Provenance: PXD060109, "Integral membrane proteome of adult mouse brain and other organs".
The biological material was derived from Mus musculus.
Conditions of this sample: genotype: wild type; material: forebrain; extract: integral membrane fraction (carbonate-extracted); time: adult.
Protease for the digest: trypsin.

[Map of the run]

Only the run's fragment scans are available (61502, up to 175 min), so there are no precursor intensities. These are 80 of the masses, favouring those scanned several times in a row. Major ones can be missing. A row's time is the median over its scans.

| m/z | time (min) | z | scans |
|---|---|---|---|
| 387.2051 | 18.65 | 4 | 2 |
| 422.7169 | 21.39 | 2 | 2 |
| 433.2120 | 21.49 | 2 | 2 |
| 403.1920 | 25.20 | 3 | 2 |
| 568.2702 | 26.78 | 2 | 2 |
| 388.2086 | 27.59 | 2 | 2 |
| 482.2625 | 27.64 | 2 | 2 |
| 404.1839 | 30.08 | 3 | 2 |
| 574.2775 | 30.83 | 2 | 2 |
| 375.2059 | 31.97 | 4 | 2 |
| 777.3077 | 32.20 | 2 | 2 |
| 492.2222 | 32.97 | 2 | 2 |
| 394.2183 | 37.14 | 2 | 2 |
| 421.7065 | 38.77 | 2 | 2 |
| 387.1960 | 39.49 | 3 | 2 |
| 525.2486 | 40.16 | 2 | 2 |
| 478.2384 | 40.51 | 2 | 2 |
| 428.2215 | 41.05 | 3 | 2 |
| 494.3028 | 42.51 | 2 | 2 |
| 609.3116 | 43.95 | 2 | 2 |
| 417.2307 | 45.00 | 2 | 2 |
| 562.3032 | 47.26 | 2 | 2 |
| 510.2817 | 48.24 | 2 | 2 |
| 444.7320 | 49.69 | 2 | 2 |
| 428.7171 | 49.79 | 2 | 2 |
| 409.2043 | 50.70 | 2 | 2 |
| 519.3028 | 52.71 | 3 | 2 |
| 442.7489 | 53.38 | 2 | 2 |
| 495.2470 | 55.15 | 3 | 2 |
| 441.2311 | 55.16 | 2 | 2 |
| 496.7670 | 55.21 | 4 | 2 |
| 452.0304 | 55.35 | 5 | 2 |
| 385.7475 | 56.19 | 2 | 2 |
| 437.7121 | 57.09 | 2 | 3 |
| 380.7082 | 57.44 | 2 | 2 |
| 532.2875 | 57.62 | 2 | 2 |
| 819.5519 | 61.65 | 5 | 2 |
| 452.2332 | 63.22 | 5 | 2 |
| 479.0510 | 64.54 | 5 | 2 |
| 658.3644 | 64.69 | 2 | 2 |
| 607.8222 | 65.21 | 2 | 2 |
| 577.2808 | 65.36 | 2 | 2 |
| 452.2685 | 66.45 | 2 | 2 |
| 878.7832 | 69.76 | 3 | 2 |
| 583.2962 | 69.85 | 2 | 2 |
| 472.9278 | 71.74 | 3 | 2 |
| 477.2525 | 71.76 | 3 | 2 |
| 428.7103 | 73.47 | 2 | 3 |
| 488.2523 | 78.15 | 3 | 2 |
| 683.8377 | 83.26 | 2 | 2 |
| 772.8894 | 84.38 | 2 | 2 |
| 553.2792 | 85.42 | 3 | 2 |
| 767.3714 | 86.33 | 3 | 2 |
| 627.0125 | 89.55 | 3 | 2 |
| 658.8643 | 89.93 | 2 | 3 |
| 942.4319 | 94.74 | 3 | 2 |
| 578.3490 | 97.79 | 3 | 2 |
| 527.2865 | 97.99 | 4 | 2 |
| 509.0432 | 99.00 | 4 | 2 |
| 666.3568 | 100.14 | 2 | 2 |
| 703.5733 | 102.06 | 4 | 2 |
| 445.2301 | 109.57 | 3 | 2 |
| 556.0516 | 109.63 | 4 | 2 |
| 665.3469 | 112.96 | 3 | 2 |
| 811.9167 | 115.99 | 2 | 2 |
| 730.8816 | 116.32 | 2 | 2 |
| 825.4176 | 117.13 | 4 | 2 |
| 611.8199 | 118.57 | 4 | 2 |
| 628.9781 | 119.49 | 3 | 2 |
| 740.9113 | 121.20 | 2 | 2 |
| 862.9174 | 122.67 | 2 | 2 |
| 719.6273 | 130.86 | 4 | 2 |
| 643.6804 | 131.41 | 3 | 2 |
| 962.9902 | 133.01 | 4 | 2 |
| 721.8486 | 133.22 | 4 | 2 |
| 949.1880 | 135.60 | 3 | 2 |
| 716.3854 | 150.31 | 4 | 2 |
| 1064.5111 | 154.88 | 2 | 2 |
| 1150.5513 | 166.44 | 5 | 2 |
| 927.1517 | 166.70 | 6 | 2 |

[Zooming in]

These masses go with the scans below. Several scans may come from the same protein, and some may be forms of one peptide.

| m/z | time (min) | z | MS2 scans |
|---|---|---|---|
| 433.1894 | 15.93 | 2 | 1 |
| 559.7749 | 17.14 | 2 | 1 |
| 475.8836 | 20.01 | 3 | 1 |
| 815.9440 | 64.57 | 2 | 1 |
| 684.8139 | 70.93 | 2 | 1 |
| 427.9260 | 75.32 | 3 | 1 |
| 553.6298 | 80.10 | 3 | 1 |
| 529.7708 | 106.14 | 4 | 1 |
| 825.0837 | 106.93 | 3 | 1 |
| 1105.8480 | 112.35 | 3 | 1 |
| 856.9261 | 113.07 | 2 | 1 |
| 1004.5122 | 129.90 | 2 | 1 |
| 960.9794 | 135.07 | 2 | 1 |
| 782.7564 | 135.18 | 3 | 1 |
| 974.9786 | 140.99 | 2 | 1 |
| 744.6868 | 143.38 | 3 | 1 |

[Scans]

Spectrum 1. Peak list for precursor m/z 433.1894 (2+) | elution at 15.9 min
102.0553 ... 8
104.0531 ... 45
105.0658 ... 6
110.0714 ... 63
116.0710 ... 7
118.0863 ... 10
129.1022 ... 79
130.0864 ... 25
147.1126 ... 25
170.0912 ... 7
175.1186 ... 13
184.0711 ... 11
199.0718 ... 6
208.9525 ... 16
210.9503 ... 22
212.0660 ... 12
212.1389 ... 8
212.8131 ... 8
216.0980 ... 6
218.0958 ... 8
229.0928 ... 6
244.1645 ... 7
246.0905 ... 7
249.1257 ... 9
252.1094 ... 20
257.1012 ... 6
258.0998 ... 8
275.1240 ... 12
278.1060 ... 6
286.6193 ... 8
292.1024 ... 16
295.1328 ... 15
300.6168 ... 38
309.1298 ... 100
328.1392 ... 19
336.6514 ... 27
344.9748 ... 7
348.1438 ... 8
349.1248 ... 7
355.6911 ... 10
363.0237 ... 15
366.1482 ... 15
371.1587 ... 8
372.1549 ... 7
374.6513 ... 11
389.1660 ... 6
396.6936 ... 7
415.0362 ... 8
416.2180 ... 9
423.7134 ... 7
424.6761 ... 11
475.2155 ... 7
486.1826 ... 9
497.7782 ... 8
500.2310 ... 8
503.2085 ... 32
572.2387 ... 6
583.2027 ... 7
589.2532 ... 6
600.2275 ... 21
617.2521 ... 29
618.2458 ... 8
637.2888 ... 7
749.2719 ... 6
Putative peptide: NNHHNMV
Conf.: 0.99
Peaks accounted for:
- 104.0531: immonium M
- 110.0714: immonium H
- 118.0863: y1
- 212.0660: b2-NH3
- 218.0958: NM-CO internal
- 229.0928: b2
- 246.0905: NM internal
- 249.1257: y2
- 252.1094: b4 2+
- 275.1240: HH internal
- 300.6168: b5-NH3 2+
- 309.1298: b5 2+
- 348.1438: b3-H2O
- 349.1248: b3-NH3
- 366.1482: b3
- 374.6513: b6 2+
- 389.1660: NHH internal
- 424.6761: precursor-NH3 2+
- 475.2155: a4
- 486.1826: b4-NH3
- 500.2310: y4
- 503.2085: b4
- 600.2275: b5-NH3
- 617.2521: b5
- 637.2888: y5

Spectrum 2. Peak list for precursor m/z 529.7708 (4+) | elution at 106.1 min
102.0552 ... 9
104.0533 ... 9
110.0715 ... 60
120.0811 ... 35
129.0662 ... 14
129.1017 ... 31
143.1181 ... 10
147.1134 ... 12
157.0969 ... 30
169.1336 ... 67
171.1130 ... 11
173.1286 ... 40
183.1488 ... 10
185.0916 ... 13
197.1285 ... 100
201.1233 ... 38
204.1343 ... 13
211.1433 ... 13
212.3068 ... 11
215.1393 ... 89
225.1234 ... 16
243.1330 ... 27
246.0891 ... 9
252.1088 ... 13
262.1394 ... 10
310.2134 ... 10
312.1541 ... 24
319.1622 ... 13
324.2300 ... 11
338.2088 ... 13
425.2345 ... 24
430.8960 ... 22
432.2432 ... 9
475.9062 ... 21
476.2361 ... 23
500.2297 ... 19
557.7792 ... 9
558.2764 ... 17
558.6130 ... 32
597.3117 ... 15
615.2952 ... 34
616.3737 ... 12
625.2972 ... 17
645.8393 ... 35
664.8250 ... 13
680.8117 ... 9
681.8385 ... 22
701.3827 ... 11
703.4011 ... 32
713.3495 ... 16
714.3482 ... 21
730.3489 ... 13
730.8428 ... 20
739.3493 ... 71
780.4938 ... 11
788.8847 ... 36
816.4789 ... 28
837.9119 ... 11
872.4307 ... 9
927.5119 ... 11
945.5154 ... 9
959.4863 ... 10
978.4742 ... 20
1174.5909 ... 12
Putative peptide: EILSPVDIIDRNNHHNMV
Conf.: 0.90
Peaks accounted for:
- 102.0552: a1
- 104.0533: immonium M
- 110.0715: immonium H
- 215.1393: a2
- 225.1234: b2-H2O
- 243.1330: b2
- 312.1541: PVD internal
- 338.2088: b3-H2O
- 425.2345: b4-H2O
- 500.2297: y4
- 558.6130: y14 3+
- 625.2972: y10 2+
- 681.8385: y11 2+
- 730.3489: y12-H2O 2+
- 730.8428: y12-NH3 2+
- 739.3493: y12 2+
- 788.8847: y13 2+

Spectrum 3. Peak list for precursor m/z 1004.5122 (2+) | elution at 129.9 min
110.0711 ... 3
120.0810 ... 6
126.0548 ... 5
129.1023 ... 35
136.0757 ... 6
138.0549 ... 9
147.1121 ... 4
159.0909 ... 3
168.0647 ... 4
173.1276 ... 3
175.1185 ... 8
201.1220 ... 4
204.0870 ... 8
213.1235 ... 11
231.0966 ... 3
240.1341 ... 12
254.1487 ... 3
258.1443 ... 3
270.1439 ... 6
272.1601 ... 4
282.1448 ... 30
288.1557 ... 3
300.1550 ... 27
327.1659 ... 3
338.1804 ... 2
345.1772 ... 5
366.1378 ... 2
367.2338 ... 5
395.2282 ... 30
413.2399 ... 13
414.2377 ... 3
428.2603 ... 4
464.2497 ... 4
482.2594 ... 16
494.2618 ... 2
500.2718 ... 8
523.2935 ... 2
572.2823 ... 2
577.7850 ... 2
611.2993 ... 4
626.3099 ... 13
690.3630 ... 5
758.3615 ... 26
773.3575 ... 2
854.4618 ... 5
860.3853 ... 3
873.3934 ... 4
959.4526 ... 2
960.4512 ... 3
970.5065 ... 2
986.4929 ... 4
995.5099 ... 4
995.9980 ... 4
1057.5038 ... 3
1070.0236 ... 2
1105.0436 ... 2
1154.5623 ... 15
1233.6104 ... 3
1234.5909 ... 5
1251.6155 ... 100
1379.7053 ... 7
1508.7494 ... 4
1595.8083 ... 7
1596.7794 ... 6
Putative peptide: (fo)-LASLSEKPPAIDWAYYR
Conf.: 0.90
Peaks accounted for:
- 136.0757: immonium Y
- 159.0909: immonium W
- 173.1276: SL-CO internal
- 175.1185: y1
- 201.1220: SL internal
- 213.1235: b2
- 240.1341: EK-H2O internal
- 258.1443: EK internal
- 270.1439: SLS-H2O internal
- 272.1601: a3
- 282.1448: b3-H2O
- 288.1557: SLS internal
- 300.1550: b3
- 327.1659: SEK-H2O internal
- 338.1804: y2
- 345.1772: SEK internal
- 395.2282: b4-H2O
- 413.2399: b4
- 482.2594: b5-H2O
- 494.2618: PPAID internal
- 500.2718: b5
- 572.2823: y4
- 577.7850: y9 2+
- 611.2993: b6-H2O
- 626.3099: y10 2+
- 690.3630: y11 2+
- 758.3615: y5
- 854.4618: b8
- 873.3934: y6
- 995.5099: precursor-H2O 2+
- 995.9980: precursor-NH3 2+
- 1057.5038: y8
- 1154.5623: y9
- 1233.6104: y10-H2O
- 1234.5909: y10-NH3
- 1251.6155: y10
- 1379.7053: y11
- 1508.7494: y12

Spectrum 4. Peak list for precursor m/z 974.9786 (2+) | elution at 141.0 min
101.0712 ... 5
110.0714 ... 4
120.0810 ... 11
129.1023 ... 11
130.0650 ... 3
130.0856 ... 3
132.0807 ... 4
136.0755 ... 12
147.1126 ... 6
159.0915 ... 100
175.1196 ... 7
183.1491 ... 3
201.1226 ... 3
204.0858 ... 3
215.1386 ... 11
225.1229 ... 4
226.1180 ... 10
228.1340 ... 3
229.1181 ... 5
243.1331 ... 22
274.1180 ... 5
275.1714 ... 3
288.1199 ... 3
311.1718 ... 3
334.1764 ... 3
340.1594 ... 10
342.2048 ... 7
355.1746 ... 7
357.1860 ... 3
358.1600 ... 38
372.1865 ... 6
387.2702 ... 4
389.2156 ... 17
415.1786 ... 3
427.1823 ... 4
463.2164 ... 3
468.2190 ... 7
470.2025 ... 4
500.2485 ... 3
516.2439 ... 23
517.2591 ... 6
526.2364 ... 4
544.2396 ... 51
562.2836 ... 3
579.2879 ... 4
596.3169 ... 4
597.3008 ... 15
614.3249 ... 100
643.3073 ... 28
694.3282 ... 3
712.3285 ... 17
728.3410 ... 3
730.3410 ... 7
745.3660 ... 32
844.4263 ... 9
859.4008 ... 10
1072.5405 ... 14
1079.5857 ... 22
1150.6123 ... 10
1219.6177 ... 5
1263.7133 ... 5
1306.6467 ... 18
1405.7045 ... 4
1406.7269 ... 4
Putative peptide: (fo)-TIDWVSFVEVMPQNQK
Conf.: 0.90
Peaks accounted for:
- 101.0712: immonium Q
- 120.0810: immonium F
- 129.1023: y1-H2O
- 130.0856: y1-NH3
- 147.1126: y1
- 159.0915: immonium W
- 201.1226: ID-CO internal
- 215.1386: a2
- 225.1229: b2-H2O
- 226.1180: PQ internal
- 229.1181: ID internal
- 243.1331: b2
- 275.1714: y2
- 334.1764: VSF internal
- 340.1594: PQN internal
- 358.1600: b3
- 372.1865: y3-NH3
- 389.2156: y3
- 463.2164: SFVE internal
- 468.2190: PQNQ internal
- 500.2485: y4-NH3
- 516.2439: a4
- 544.2396: b4
- 597.3008: y5-NH3
- 614.3249: y5
- 643.3073: b5
- 712.3285: b6-H2O
- 728.3410: y6-NH3
- 730.3410: b6
- 745.3660: y6
- 844.4263: y7
- 859.4008: b7-H2O
- 1072.5405: y9
- 1219.6177: y10
- 1306.6467: y11
- 1405.7045: y12

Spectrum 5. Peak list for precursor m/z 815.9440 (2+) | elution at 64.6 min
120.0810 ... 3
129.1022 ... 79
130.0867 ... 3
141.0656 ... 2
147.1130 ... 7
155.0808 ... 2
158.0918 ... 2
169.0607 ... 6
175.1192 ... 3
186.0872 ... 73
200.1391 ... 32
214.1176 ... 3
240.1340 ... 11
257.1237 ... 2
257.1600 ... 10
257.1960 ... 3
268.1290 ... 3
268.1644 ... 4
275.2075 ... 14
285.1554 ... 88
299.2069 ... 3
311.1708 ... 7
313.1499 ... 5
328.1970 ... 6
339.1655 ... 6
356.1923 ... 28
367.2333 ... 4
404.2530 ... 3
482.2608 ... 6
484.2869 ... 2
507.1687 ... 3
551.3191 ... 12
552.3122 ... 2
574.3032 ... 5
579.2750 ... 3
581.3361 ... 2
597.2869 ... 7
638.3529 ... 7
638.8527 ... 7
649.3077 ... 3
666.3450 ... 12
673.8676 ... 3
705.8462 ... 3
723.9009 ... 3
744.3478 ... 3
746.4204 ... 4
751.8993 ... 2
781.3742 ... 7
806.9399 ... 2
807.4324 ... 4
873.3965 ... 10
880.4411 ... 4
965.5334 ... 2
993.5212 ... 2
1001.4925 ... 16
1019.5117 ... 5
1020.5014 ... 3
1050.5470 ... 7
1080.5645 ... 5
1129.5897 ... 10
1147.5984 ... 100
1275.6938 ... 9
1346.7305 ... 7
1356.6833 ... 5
Putative peptide: ANVAKPGLVDDFEKK
Conf.: 0.99
Peaks accounted for:
- 120.0810: immonium F
- 129.1022: y1-H2O
- 130.0867: y1-NH3
- 147.1130: y1
- 155.0808: PG internal
- 158.0918: a2
- 169.0607: b2-NH3
- 186.0872: b2
- 200.1391: AK internal
- 214.1176: NV internal
- 257.1600: a3
- 257.1960: y2-H2O
- 268.1290: b3-NH3
- 268.1644: PGL internal
- 275.2075: y2
- 285.1554: b3
- 299.2069: VAK internal
- 311.1708: b7-NH3 2+
- 328.1970: a4
- 339.1655: b4-NH3
- 356.1923: b4
- 367.2333: PGLV internal
- 404.2530: y3
- 482.2608: PGLVD internal
- 484.2869: b5
- 507.1687: DDFE internal
- 551.3191: y4
- 574.3032: y10 2+
- 581.3361: b6
- 597.2869: PGLVDD internal
- 666.3450: y5
- 673.8676: y12 2+
- 781.3742: y6
- 806.9399: precursor-H2O 2+
- 807.4324: precursor-NH3 2+
- 880.4411: y7
- 965.5334: b10
- 993.5212: y8
- 1050.5470: y9
- 1080.5645: b11
- 1129.5897: y10-H2O
- 1147.5984: y10
- 1275.6938: y11
- 1346.7305: y12
- 1356.6833: b13

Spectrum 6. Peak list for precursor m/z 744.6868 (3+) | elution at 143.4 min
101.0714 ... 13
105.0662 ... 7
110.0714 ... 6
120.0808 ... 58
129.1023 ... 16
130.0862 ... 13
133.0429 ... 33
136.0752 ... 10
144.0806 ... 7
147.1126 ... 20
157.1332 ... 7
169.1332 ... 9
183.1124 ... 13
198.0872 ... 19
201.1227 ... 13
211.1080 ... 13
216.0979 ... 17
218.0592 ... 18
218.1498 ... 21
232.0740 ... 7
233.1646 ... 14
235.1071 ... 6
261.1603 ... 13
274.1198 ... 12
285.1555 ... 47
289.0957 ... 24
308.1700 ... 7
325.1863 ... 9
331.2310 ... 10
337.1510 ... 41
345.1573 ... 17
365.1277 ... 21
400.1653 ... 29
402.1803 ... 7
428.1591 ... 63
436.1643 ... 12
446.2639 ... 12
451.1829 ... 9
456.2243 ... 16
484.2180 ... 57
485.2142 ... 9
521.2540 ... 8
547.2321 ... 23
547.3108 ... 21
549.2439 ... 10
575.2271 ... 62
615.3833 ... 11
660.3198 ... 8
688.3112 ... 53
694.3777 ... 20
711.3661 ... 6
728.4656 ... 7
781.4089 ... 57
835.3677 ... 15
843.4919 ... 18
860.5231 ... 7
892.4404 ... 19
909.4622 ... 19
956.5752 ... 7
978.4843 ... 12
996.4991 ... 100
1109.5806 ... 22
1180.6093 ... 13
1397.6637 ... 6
Putative peptide: (pyro)-QVGC(cam)FLFGC(cam)AISQSFTDIAK
Conf.: 0.99
Peaks accounted for:
- 101.0714: immonium Q
- 120.0808: immonium F
- 129.1023: y1-H2O
- 130.0862: y1-NH3
- 133.0429: immonium C(cam)
- 147.1126: y1
- 183.1124: a2
- 198.0872: SQ-H2O internal
- 201.1227: y2-NH3
- 211.1080: b2
- 216.0979: SQ internal
- 218.0592: GC(cam) internal
- 218.1498: y2
- 232.0740: C(cam)A internal
- 233.1646: FL-CO internal
- 235.1071: SF internal
- 261.1603: FL internal
- 289.0957: GC(cam)A internal
- 331.2310: y3
- 345.1573: C(cam)AI internal
- 365.1277: GC(cam)F internal
- 400.1653: a4
- 402.1803: GC(cam)AI internal
- 428.1591: b4
- 436.1643: FGC(cam)A internal
- 446.2639: y4
- 451.1829: SFTD internal
- 547.2321: a5
- 547.3108: y5
- 575.2271: b5
- 660.3198: a6
- 688.3112: b6
- 694.3777: y6
- 781.4089: y7
- 835.3677: b7
- 892.4404: y8-NH3
- 909.4622: y8
- 978.4843: y9-H2O
- 996.4991: y9
- 1109.5806: y10
- 1180.6093: y11
- 1397.6637: y13

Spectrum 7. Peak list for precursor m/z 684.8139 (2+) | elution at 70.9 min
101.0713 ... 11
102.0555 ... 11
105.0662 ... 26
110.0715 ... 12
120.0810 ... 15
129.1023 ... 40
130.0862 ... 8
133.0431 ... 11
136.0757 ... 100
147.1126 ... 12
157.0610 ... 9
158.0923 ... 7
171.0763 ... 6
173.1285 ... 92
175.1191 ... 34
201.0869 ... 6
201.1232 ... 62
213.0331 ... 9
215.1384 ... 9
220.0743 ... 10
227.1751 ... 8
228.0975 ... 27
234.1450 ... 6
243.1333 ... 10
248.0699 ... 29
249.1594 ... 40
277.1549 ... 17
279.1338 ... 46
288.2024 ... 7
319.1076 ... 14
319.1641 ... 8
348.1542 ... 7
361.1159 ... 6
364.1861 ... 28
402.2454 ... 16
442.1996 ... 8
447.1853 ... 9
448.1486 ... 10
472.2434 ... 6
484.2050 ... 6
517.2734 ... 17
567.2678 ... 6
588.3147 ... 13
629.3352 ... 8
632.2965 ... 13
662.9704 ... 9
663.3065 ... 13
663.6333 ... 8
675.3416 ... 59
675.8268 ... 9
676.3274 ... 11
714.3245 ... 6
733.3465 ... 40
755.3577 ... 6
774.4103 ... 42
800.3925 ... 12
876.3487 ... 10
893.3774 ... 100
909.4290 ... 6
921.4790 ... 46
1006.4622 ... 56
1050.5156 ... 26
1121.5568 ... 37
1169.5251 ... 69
Putative peptide: SC(cam)AEFVSGS(fo)QLR
Conf.: 0.85
Competing matches: something else (0.15)
Peaks accounted for:
- 101.0713: immonium Q
- 102.0555: immonium E
- 120.0810: immonium F
- 133.0431: immonium C(cam)
- 158.0923: y1-NH3
- 175.1191: y1
- 220.0743: a2
- 248.0699: b2
- 288.2024: y2
- 319.1076: b3
- 348.1542: AEF internal
- 361.1159: C(cam)AE internal
- 448.1486: b4
- 588.3147: y5
- 632.2965: y11-H2O 2+
- 675.3416: y6
- 774.4103: y7
- 921.4790: y8
- 1050.5156: y9
- 1121.5568: y10

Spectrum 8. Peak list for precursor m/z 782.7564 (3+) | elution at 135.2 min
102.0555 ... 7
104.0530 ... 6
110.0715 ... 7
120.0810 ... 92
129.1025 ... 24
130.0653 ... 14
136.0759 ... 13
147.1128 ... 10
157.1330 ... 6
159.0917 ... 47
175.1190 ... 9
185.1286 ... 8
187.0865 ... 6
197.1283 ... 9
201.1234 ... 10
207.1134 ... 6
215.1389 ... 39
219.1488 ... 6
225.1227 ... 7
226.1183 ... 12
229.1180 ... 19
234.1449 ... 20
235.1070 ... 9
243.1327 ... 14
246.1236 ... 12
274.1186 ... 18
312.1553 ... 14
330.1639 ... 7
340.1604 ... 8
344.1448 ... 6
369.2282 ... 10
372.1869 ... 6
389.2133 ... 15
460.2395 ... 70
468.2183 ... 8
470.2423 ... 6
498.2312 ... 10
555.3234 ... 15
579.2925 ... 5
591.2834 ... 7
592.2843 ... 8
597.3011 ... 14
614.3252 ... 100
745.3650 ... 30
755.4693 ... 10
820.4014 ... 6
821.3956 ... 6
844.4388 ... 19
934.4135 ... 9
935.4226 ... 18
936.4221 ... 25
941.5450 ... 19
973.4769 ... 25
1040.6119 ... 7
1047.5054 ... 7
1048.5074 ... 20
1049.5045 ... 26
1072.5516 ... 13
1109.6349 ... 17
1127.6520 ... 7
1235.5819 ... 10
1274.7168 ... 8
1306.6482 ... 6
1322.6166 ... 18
Against scan 4, this peptide measures about 397.30 Da heavier. The peaks in common include scan 4's y1, y3, y5, y6, y7, y9 and y11. Shifted by that mass: that scan's b3 to 755.4693 (b7 here), b4 to 941.5450 (b8 here), b5 to 1040.6119 (b9 here), b6 to 1127.6520 (b10 here).
Putative peptide: LALKTIDWVSFVEVMPQNQK
Conf.: 0.99
Peaks accounted for:
- 102.0555: immonium E
- 104.0530: immonium M
- 120.0810: immonium F
- 129.1025: y1-H2O
- 147.1128: y1
- 157.1330: a2
- 159.0917: immonium W
- 185.1286: b2
- 197.1283: TI-H2O internal
- 201.1234: ID-CO internal
- 207.1134: SF-CO internal
- 215.1389: TI internal
- 226.1183: PQ internal
- 229.1180: ID internal
- 235.1070: SF internal
- 340.1604: PQN internal
- 369.2282: b7-H2O 2+
- 372.1869: y3-NH3
- 389.2133: y3
- 468.2183: PQNQ internal
- 555.3234: b10-H2O 2+
- 597.3011: y5-NH3
- 614.3252: y5
- 745.3650: y6
- 755.4693: b7
- 844.4388: y7
- 941.5450: b8
- 973.4769: y8
- 1040.6119: b9
- 1072.5516: y9
- 1109.6349: b10-H2O
- 1127.6520: b10
- 1274.7168: b11
- 1306.6482: y11
Looks chimeric with: ELSWLDDLMPESK (2+), giving y2 234.1449, b2 243.1327, b3 330.1639, y4 460.2395, y5 591.2834, y8 934.4135, y9 1047.5054

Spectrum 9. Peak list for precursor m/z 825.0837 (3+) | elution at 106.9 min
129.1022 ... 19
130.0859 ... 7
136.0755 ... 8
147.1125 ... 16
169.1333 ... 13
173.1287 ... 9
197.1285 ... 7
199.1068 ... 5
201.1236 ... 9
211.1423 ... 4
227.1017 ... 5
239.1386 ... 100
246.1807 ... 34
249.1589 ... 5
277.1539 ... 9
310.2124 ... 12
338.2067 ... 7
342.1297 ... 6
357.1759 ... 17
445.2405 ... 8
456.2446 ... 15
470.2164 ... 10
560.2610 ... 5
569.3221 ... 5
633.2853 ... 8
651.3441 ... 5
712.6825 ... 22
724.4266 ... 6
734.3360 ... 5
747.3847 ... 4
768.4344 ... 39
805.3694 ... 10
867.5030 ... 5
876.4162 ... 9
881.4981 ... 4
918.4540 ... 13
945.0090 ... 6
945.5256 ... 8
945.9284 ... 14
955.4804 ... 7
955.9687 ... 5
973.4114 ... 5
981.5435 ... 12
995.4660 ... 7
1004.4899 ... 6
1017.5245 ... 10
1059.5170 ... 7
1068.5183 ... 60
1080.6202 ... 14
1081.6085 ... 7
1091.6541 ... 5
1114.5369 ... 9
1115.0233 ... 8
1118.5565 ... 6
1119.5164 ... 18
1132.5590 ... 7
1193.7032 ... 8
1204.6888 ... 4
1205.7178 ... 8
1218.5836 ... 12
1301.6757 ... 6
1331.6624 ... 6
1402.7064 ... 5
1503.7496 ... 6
Putative peptide: (fo)-IPVPEDKYTALVDQEEKEDVK
Conf.: 0.85
Competing matches: something else (0.15)
Peaks accounted for:
- 129.1022: y1-H2O
- 130.0859: y1-NH3
- 136.0755: immonium Y
- 147.1125: y1
- 169.1333: PV-CO internal
- 197.1285: PV internal
- 199.1068: PE-CO internal
- 211.1423: a2
- 227.1017: PE internal
- 239.1386: b2
- 246.1807: y2
- 310.2124: a3
- 338.2067: b3
- 342.1297: PED internal
- 456.2446: LVDQ internal
- 560.2610: y9 2+
- 633.2853: PEDKY internal
- 712.6825: y18 3+
- 734.3360: PEDKYT internal
- 747.3847: y6
- 955.4804: y16 2+
- 1004.4899: y8
- 1059.5170: y18-H2O 2+
- 1068.5183: y18 2+
- 1114.5369: b19 2+
- 1119.5164: y9
- 1218.5836: y10
- 1331.6624: y11
- 1402.7064: y12
- 1503.7496: y13

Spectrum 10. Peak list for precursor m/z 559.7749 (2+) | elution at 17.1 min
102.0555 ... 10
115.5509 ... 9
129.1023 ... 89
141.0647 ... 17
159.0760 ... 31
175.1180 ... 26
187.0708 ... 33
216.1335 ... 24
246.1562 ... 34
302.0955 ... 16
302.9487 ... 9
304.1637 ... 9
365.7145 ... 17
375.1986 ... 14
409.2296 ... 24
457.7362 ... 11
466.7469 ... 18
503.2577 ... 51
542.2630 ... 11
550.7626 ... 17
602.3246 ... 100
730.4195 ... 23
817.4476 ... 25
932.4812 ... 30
Putative peptide: GEDSKVQEAR
Conf.: 0.99
Peaks accounted for:
- 102.0555: immonium E
- 159.0760: a2
- 175.1180: y1
- 187.0708: b2
- 216.1335: SK internal
- 246.1562: y2
- 302.0955: b3
- 365.7145: y6 2+
- 375.1986: y3
- 409.2296: y7 2+
- 457.7362: y8-H2O 2+
- 466.7469: y8 2+
- 503.2577: y4
- 550.7626: precursor-H2O 2+
- 602.3246: y5
- 730.4195: y6
- 817.4476: y7
- 932.4812: y8

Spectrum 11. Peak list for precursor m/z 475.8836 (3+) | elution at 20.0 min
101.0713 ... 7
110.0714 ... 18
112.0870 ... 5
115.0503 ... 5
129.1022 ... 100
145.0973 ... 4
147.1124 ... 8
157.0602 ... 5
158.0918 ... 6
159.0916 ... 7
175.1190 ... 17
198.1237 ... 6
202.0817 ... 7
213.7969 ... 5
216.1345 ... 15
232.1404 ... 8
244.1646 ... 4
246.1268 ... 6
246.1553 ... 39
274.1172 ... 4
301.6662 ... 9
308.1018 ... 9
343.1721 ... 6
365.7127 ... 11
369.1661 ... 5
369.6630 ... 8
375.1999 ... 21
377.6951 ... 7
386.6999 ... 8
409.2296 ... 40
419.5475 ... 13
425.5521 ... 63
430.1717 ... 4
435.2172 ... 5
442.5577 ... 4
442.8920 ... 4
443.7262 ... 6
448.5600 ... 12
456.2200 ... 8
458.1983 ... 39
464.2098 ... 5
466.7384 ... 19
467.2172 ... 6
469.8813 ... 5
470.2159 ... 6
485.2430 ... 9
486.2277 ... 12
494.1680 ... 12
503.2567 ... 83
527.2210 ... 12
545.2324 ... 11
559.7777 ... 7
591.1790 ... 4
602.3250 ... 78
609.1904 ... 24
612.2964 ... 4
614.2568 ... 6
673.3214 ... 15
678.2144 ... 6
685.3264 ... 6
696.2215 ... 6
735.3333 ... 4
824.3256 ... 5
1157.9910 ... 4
Against scan 10, the neutral mass is about 307.09 Da heavier. Shared peaks include scan 10's y1, y2, y3, y4, y5, y6 2+, y7 2+ and y8 2+. Moved by the same mass: that scan's b2 to 494.1680 (b4 here), b3 to 609.1904 (b5 here).
Putative peptide: C(triox)RGEDSKVQEAR
Conf.: 0.90
Peaks accounted for:
- 101.0713: immonium Q
- 112.0870: immonium R-NH3
- 158.0918: y1-NH3
- 175.1190: y1
- 198.1237: SK-H2O internal
- 216.1345: SK internal
- 246.1553: y2
- 301.6662: y5 2+
- 308.1018: b2
- 343.1721: RGE internal
- 365.7127: y6 2+
- 375.1999: y3
- 409.2296: y7 2+
- 425.5521: y11 3+
- 458.1983: RGED internal
- 466.7384: y8 2+
- 469.8813: precursor-H2O 3+
- 470.2159: precursor-NH3 3+
- 485.2430: y4-H2O
- 486.2277: y4-NH3
- 494.1680: b4
- 503.2567: y4
- 559.7777: y10 2+
- 591.1790: b5-H2O
- 602.3250: y5
- 609.1904: b5
- 678.2144: b6-H2O
- 696.2215: b6
- 824.3256: b7

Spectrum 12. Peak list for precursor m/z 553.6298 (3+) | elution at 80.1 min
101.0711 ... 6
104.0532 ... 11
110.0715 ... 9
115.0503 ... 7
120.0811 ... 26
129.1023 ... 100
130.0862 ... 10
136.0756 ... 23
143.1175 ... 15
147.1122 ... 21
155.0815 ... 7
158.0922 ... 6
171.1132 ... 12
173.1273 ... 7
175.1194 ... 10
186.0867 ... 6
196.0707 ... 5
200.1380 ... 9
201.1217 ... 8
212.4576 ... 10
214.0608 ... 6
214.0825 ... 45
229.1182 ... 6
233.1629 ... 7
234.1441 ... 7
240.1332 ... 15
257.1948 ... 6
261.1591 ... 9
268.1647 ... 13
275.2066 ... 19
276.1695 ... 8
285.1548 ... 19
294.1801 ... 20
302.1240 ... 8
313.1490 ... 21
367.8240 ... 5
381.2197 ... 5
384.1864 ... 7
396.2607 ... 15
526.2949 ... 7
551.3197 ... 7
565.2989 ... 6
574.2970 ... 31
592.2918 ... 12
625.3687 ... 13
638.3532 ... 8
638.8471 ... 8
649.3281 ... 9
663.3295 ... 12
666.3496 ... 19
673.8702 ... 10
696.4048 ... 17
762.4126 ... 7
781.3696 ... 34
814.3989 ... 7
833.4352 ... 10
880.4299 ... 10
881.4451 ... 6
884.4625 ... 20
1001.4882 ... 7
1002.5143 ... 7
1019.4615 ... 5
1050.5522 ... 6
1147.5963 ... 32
Against scan 5, the neutral mass is about 27.99 Da heavier. The peaks in common include that scan's y2, y4, y6, y7, y9, y10, y10 2+ and y12 2+. Shifted by that mass: that scan's b2 to 214.0825, b3 to 313.1490, b4 to 384.1864.
Putative peptide: (fo)-ANVAKPGLVDDFEKK
Conf.: 0.85
Competing matches: something else (0.15)
Peaks accounted for:
- 120.0811: immonium F
- 129.1023: y1-H2O
- 130.0862: y1-NH3
- 143.1175: VA-CO internal
- 147.1122: y1
- 155.0815: PG internal
- 171.1132: VA internal
- 186.0867: a2
- 196.0707: b2-H2O
- 200.1380: AK internal
- 214.0825: b2
- 257.1948: y2-H2O
- 268.1647: PGL internal
- 275.2066: y2
- 285.1548: a3
- 313.1490: b3
- 381.2197: b8-H2O 2+
- 384.1864: b4
- 396.2607: VAKP internal
- 551.3197: y4
- 565.2989: y10-H2O 2+
- 574.2970: y10 2+
- 638.3532: y11 2+
- 649.3281: b7-NH3
- 666.3496: b7
- 673.8702: y12 2+
- 762.4126: b8-NH3
- 781.3696: y6
- 880.4299: y7
- 1050.5522: y9
- 1147.5963: y10

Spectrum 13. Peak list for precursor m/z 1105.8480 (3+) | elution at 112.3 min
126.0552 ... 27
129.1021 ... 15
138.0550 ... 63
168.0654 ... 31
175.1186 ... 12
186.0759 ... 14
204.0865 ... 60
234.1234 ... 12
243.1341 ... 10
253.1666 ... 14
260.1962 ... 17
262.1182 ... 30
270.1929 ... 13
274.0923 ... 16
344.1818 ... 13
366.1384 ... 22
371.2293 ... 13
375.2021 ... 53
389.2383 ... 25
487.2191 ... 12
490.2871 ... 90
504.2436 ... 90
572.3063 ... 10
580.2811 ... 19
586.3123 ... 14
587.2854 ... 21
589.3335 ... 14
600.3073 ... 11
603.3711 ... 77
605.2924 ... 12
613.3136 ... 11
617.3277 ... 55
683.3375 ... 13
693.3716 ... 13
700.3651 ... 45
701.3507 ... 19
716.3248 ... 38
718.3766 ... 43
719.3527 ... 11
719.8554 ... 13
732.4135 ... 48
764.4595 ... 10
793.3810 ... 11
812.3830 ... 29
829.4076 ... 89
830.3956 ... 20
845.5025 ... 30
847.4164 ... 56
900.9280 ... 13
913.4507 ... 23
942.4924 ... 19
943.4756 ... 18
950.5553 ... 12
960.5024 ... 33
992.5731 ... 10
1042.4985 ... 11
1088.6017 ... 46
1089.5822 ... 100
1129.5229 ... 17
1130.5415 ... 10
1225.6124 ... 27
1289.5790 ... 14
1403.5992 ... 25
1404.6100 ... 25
Putative peptide: LRPHFLSVC(cam)DPDFSQINC(cam)SEGYIQNYR
Conf.: 0.90
Peaks accounted for:
- 175.1186: y1
- 253.1666: b2-NH3
- 270.1929: b2
- 580.2811: y4
- 613.3136: b10 2+
- 693.3716: y5
- 719.3527: b12 2+
- 719.8554: b12 2+ 13C
- 764.4595: b6
- 913.4507: y7
- 950.5553: b8
- 1042.4985: y8
- 1129.5229: y9
- 1225.6124: b10
- 1289.5790: y10
- 1403.5992: y11
- 1404.6100: y11 13C

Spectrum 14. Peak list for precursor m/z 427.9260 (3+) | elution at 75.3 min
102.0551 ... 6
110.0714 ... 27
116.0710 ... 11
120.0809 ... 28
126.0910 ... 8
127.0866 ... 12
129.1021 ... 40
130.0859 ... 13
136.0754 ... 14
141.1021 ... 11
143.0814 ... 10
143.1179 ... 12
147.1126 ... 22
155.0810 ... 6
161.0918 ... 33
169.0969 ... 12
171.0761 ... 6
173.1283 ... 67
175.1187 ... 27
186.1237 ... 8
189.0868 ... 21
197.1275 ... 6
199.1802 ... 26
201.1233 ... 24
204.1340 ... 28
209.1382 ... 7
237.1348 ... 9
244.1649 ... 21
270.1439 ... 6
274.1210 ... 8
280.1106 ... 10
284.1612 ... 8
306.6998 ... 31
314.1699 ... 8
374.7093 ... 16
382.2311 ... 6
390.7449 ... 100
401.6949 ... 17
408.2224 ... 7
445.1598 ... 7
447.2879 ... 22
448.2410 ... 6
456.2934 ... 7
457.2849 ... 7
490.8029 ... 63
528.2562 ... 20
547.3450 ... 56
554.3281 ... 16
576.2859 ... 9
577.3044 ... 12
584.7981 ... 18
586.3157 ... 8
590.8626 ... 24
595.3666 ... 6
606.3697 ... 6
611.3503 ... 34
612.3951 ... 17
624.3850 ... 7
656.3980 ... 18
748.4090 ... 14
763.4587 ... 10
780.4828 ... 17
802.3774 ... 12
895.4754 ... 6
Putative peptide: TSLSLPAPAIRR
Conf.: 0.99
Peaks accounted for:
- 141.1021: PA-CO internal
- 161.0918: a2
- 169.0969: PA internal
- 171.0761: b2-H2O
- 173.1283: SL-CO internal
- 175.1187: y1
- 189.0868: b2
- 201.1233: SL internal
- 284.1612: b3-H2O
- 306.6998: y5 2+
- 382.2311: y7-NH3 2+
- 390.7449: y7 2+
- 447.2879: y8 2+
- 490.8029: y9 2+
- 547.3450: y10 2+
- 554.3281: b11 2+
- 590.8626: y11 2+
- 595.3666: y5-NH3
- 606.3697: PAPAIR internal
- 612.3951: y5
- 763.4587: y7-NH3
- 780.4828: y7

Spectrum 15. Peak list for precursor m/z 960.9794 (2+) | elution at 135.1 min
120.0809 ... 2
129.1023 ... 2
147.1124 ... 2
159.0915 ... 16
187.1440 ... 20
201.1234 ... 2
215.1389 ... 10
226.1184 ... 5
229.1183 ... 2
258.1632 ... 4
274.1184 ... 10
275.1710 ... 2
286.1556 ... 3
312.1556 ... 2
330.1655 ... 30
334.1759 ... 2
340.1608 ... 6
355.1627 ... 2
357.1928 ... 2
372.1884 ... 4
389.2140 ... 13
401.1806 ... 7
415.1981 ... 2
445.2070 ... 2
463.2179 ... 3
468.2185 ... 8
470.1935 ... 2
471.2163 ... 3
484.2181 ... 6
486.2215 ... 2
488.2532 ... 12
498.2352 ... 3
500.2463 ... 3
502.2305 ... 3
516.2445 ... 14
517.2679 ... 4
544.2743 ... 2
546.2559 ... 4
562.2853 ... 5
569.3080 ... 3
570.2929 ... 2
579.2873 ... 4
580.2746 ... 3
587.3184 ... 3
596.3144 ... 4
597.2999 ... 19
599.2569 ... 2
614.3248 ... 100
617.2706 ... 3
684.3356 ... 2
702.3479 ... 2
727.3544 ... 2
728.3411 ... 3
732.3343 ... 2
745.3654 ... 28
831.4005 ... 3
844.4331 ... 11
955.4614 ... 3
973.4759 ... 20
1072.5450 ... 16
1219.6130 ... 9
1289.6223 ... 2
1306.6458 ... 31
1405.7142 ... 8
Against scan 4, this peptide measures about 28.00 Da lighter. Shared peaks include scan 4's y3, y5, y6, y7, y9, y10, y11 and y12. Moved by the same mass: scan 4's b2 to 215.1389, b3 to 330.1655, b4 to 516.2445, b6 to 702.3479.
Putative peptide: TIDWVSFVEVMPQNQK
Conf.: 0.99
Peaks accounted for:
- 120.0809: immonium F
- 129.1023: y1-H2O
- 147.1124: y1
- 159.0915: immonium W
- 187.1440: a2
- 201.1234: ID-CO internal
- 215.1389: b2
- 226.1184: PQ internal
- 229.1183: ID internal
- 275.1710: y2
- 286.1556: WV internal
- 312.1556: b3-H2O
- 330.1655: b3
- 334.1759: VSF internal
- 340.1608: PQN internal
- 372.1884: y3-NH3
- 389.2140: y3
- 401.1806: DWV internal
- 415.1981: IDW internal
- 463.2179: SFVE internal
- 468.2185: PQNQ internal
- 488.2532: a4
- 498.2352: b4-H2O
- 500.2463: y4-NH3
- 516.2445: b4
- 517.2679: y4
- 597.2999: b5-H2O
- 614.3248: y5
- 684.3356: b6-H2O
- 702.3479: b6
- 728.3411: y6-NH3
- 745.3654: y6
- 831.4005: b7-H2O
- 844.4331: y7
- 955.4614: y8-H2O
- 973.4759: y8
- 1072.5450: y9
- 1219.6130: y10
- 1289.6223: b11-H2O
- 1306.6458: y11
- 1405.7142: y12

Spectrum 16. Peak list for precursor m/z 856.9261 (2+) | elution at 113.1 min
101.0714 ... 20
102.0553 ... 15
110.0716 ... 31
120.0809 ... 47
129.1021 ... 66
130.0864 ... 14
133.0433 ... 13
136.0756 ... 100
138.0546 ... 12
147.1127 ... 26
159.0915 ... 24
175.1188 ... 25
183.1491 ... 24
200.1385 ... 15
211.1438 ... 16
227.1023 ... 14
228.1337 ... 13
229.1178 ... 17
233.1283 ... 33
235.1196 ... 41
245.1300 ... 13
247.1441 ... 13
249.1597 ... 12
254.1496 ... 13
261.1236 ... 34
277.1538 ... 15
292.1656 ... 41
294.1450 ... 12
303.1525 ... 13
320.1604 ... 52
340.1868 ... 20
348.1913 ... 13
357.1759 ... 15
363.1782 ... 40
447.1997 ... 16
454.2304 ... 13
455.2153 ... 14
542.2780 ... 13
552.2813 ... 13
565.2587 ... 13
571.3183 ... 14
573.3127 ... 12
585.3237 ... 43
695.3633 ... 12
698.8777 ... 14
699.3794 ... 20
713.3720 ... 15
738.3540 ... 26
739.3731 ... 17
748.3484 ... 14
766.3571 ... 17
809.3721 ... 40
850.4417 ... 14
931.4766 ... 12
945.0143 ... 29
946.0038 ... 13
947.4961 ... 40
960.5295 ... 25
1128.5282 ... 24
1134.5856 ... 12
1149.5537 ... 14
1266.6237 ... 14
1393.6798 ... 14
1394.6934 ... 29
Putative peptide: K(fo)YPYWPHQPIENL
Conf.: 0.30
Competing matches: something else (0.70)
Peaks accounted for:
- 101.0714: immonium Q
- 102.0553: immonium E
- 110.0716: immonium H
- 129.1021: a1
- 136.0756: immonium Y
- 159.0915: immonium W
- 228.1337: y2-H2O
- 229.1178: y2-NH3
- 292.1656: a2
- 320.1604: b2
- 340.1868: PIE internal
- 357.1759: y3-H2O
- 363.1782: PHQ internal
- 447.1997: PYW internal
- 454.2304: PIEN internal
- 573.3127: PHQPI internal
- 585.3237: y5
- 695.3633: y6-H2O
- 748.3484: b5-H2O
- 766.3571: b5
- 809.3721: PYWPHQ internal
- 850.4417: y7
- 947.4961: y8
- 1128.5282: b8
- 1393.6798: y11

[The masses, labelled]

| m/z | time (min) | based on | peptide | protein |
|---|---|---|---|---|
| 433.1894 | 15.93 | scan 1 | NNHHNMV | Plpp3 |
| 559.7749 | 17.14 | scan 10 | GEDSKVQEAR | Plpp3 |
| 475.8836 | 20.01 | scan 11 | C(triox)RGEDSKVQEAR | Plpp3 |
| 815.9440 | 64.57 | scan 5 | ANVAKPGLVDDFEKK | Atp5pd |
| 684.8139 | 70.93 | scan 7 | SC(cam)AEFVSGS(fo)QLR | Atp5pd |
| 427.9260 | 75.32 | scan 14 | TSLSLPAPAIRR | Plpp3 |
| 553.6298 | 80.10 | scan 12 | (fo)-ANVAKPGLVDDFEKK | Atp5pd |
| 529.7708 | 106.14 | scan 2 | EILSPVDIIDRNNHHNMV | Plpp3 |
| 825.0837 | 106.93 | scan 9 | (fo)-IPVPEDKYTALVDQEEKEDVK | Atp5pd |
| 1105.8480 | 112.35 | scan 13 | LRPHFLSVC(cam)DPDFSQINC(cam)SEGYIQNYR | Plpp3 |
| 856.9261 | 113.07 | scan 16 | K(fo)YPYWPHQPIENL (only a guess) | Atp5pd, if the peptide is right |
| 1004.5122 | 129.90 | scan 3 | (fo)-LASLSEKPPAIDWAYYR | Atp5pd |
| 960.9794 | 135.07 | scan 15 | TIDWVSFVEVMPQNQK | Atp5pd |
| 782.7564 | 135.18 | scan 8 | LALKTIDWVSFVEVMPQNQK | Atp5pd |
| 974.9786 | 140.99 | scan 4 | (fo)-TIDWVSFVEVMPQNQK | Atp5pd |
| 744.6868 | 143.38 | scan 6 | (pyro)-QVGC(cam)FLFGC(cam)AISQSFTDIAK | Plpp3 |

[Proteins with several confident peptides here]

- Scans 1, 2, 6, 10, 11, 13 and 14: 7 peptides of Phospholipid phosphatase 3 (Plpp3, Q99JY8). These scans cover residues 130-149, 155-193 and 283-312 of its 312 residues.
- Scans 3, 4, 5, 7, 8, 9, 12 and 15: 6 peptides of ATP synthase peripheral stalk subunit d, mitochondrial (Atp5pd, Q9DCX2). These scans cover residues 6-25, 42-73 and 79-111 of its 161 residues. Scan 16 may belong here too.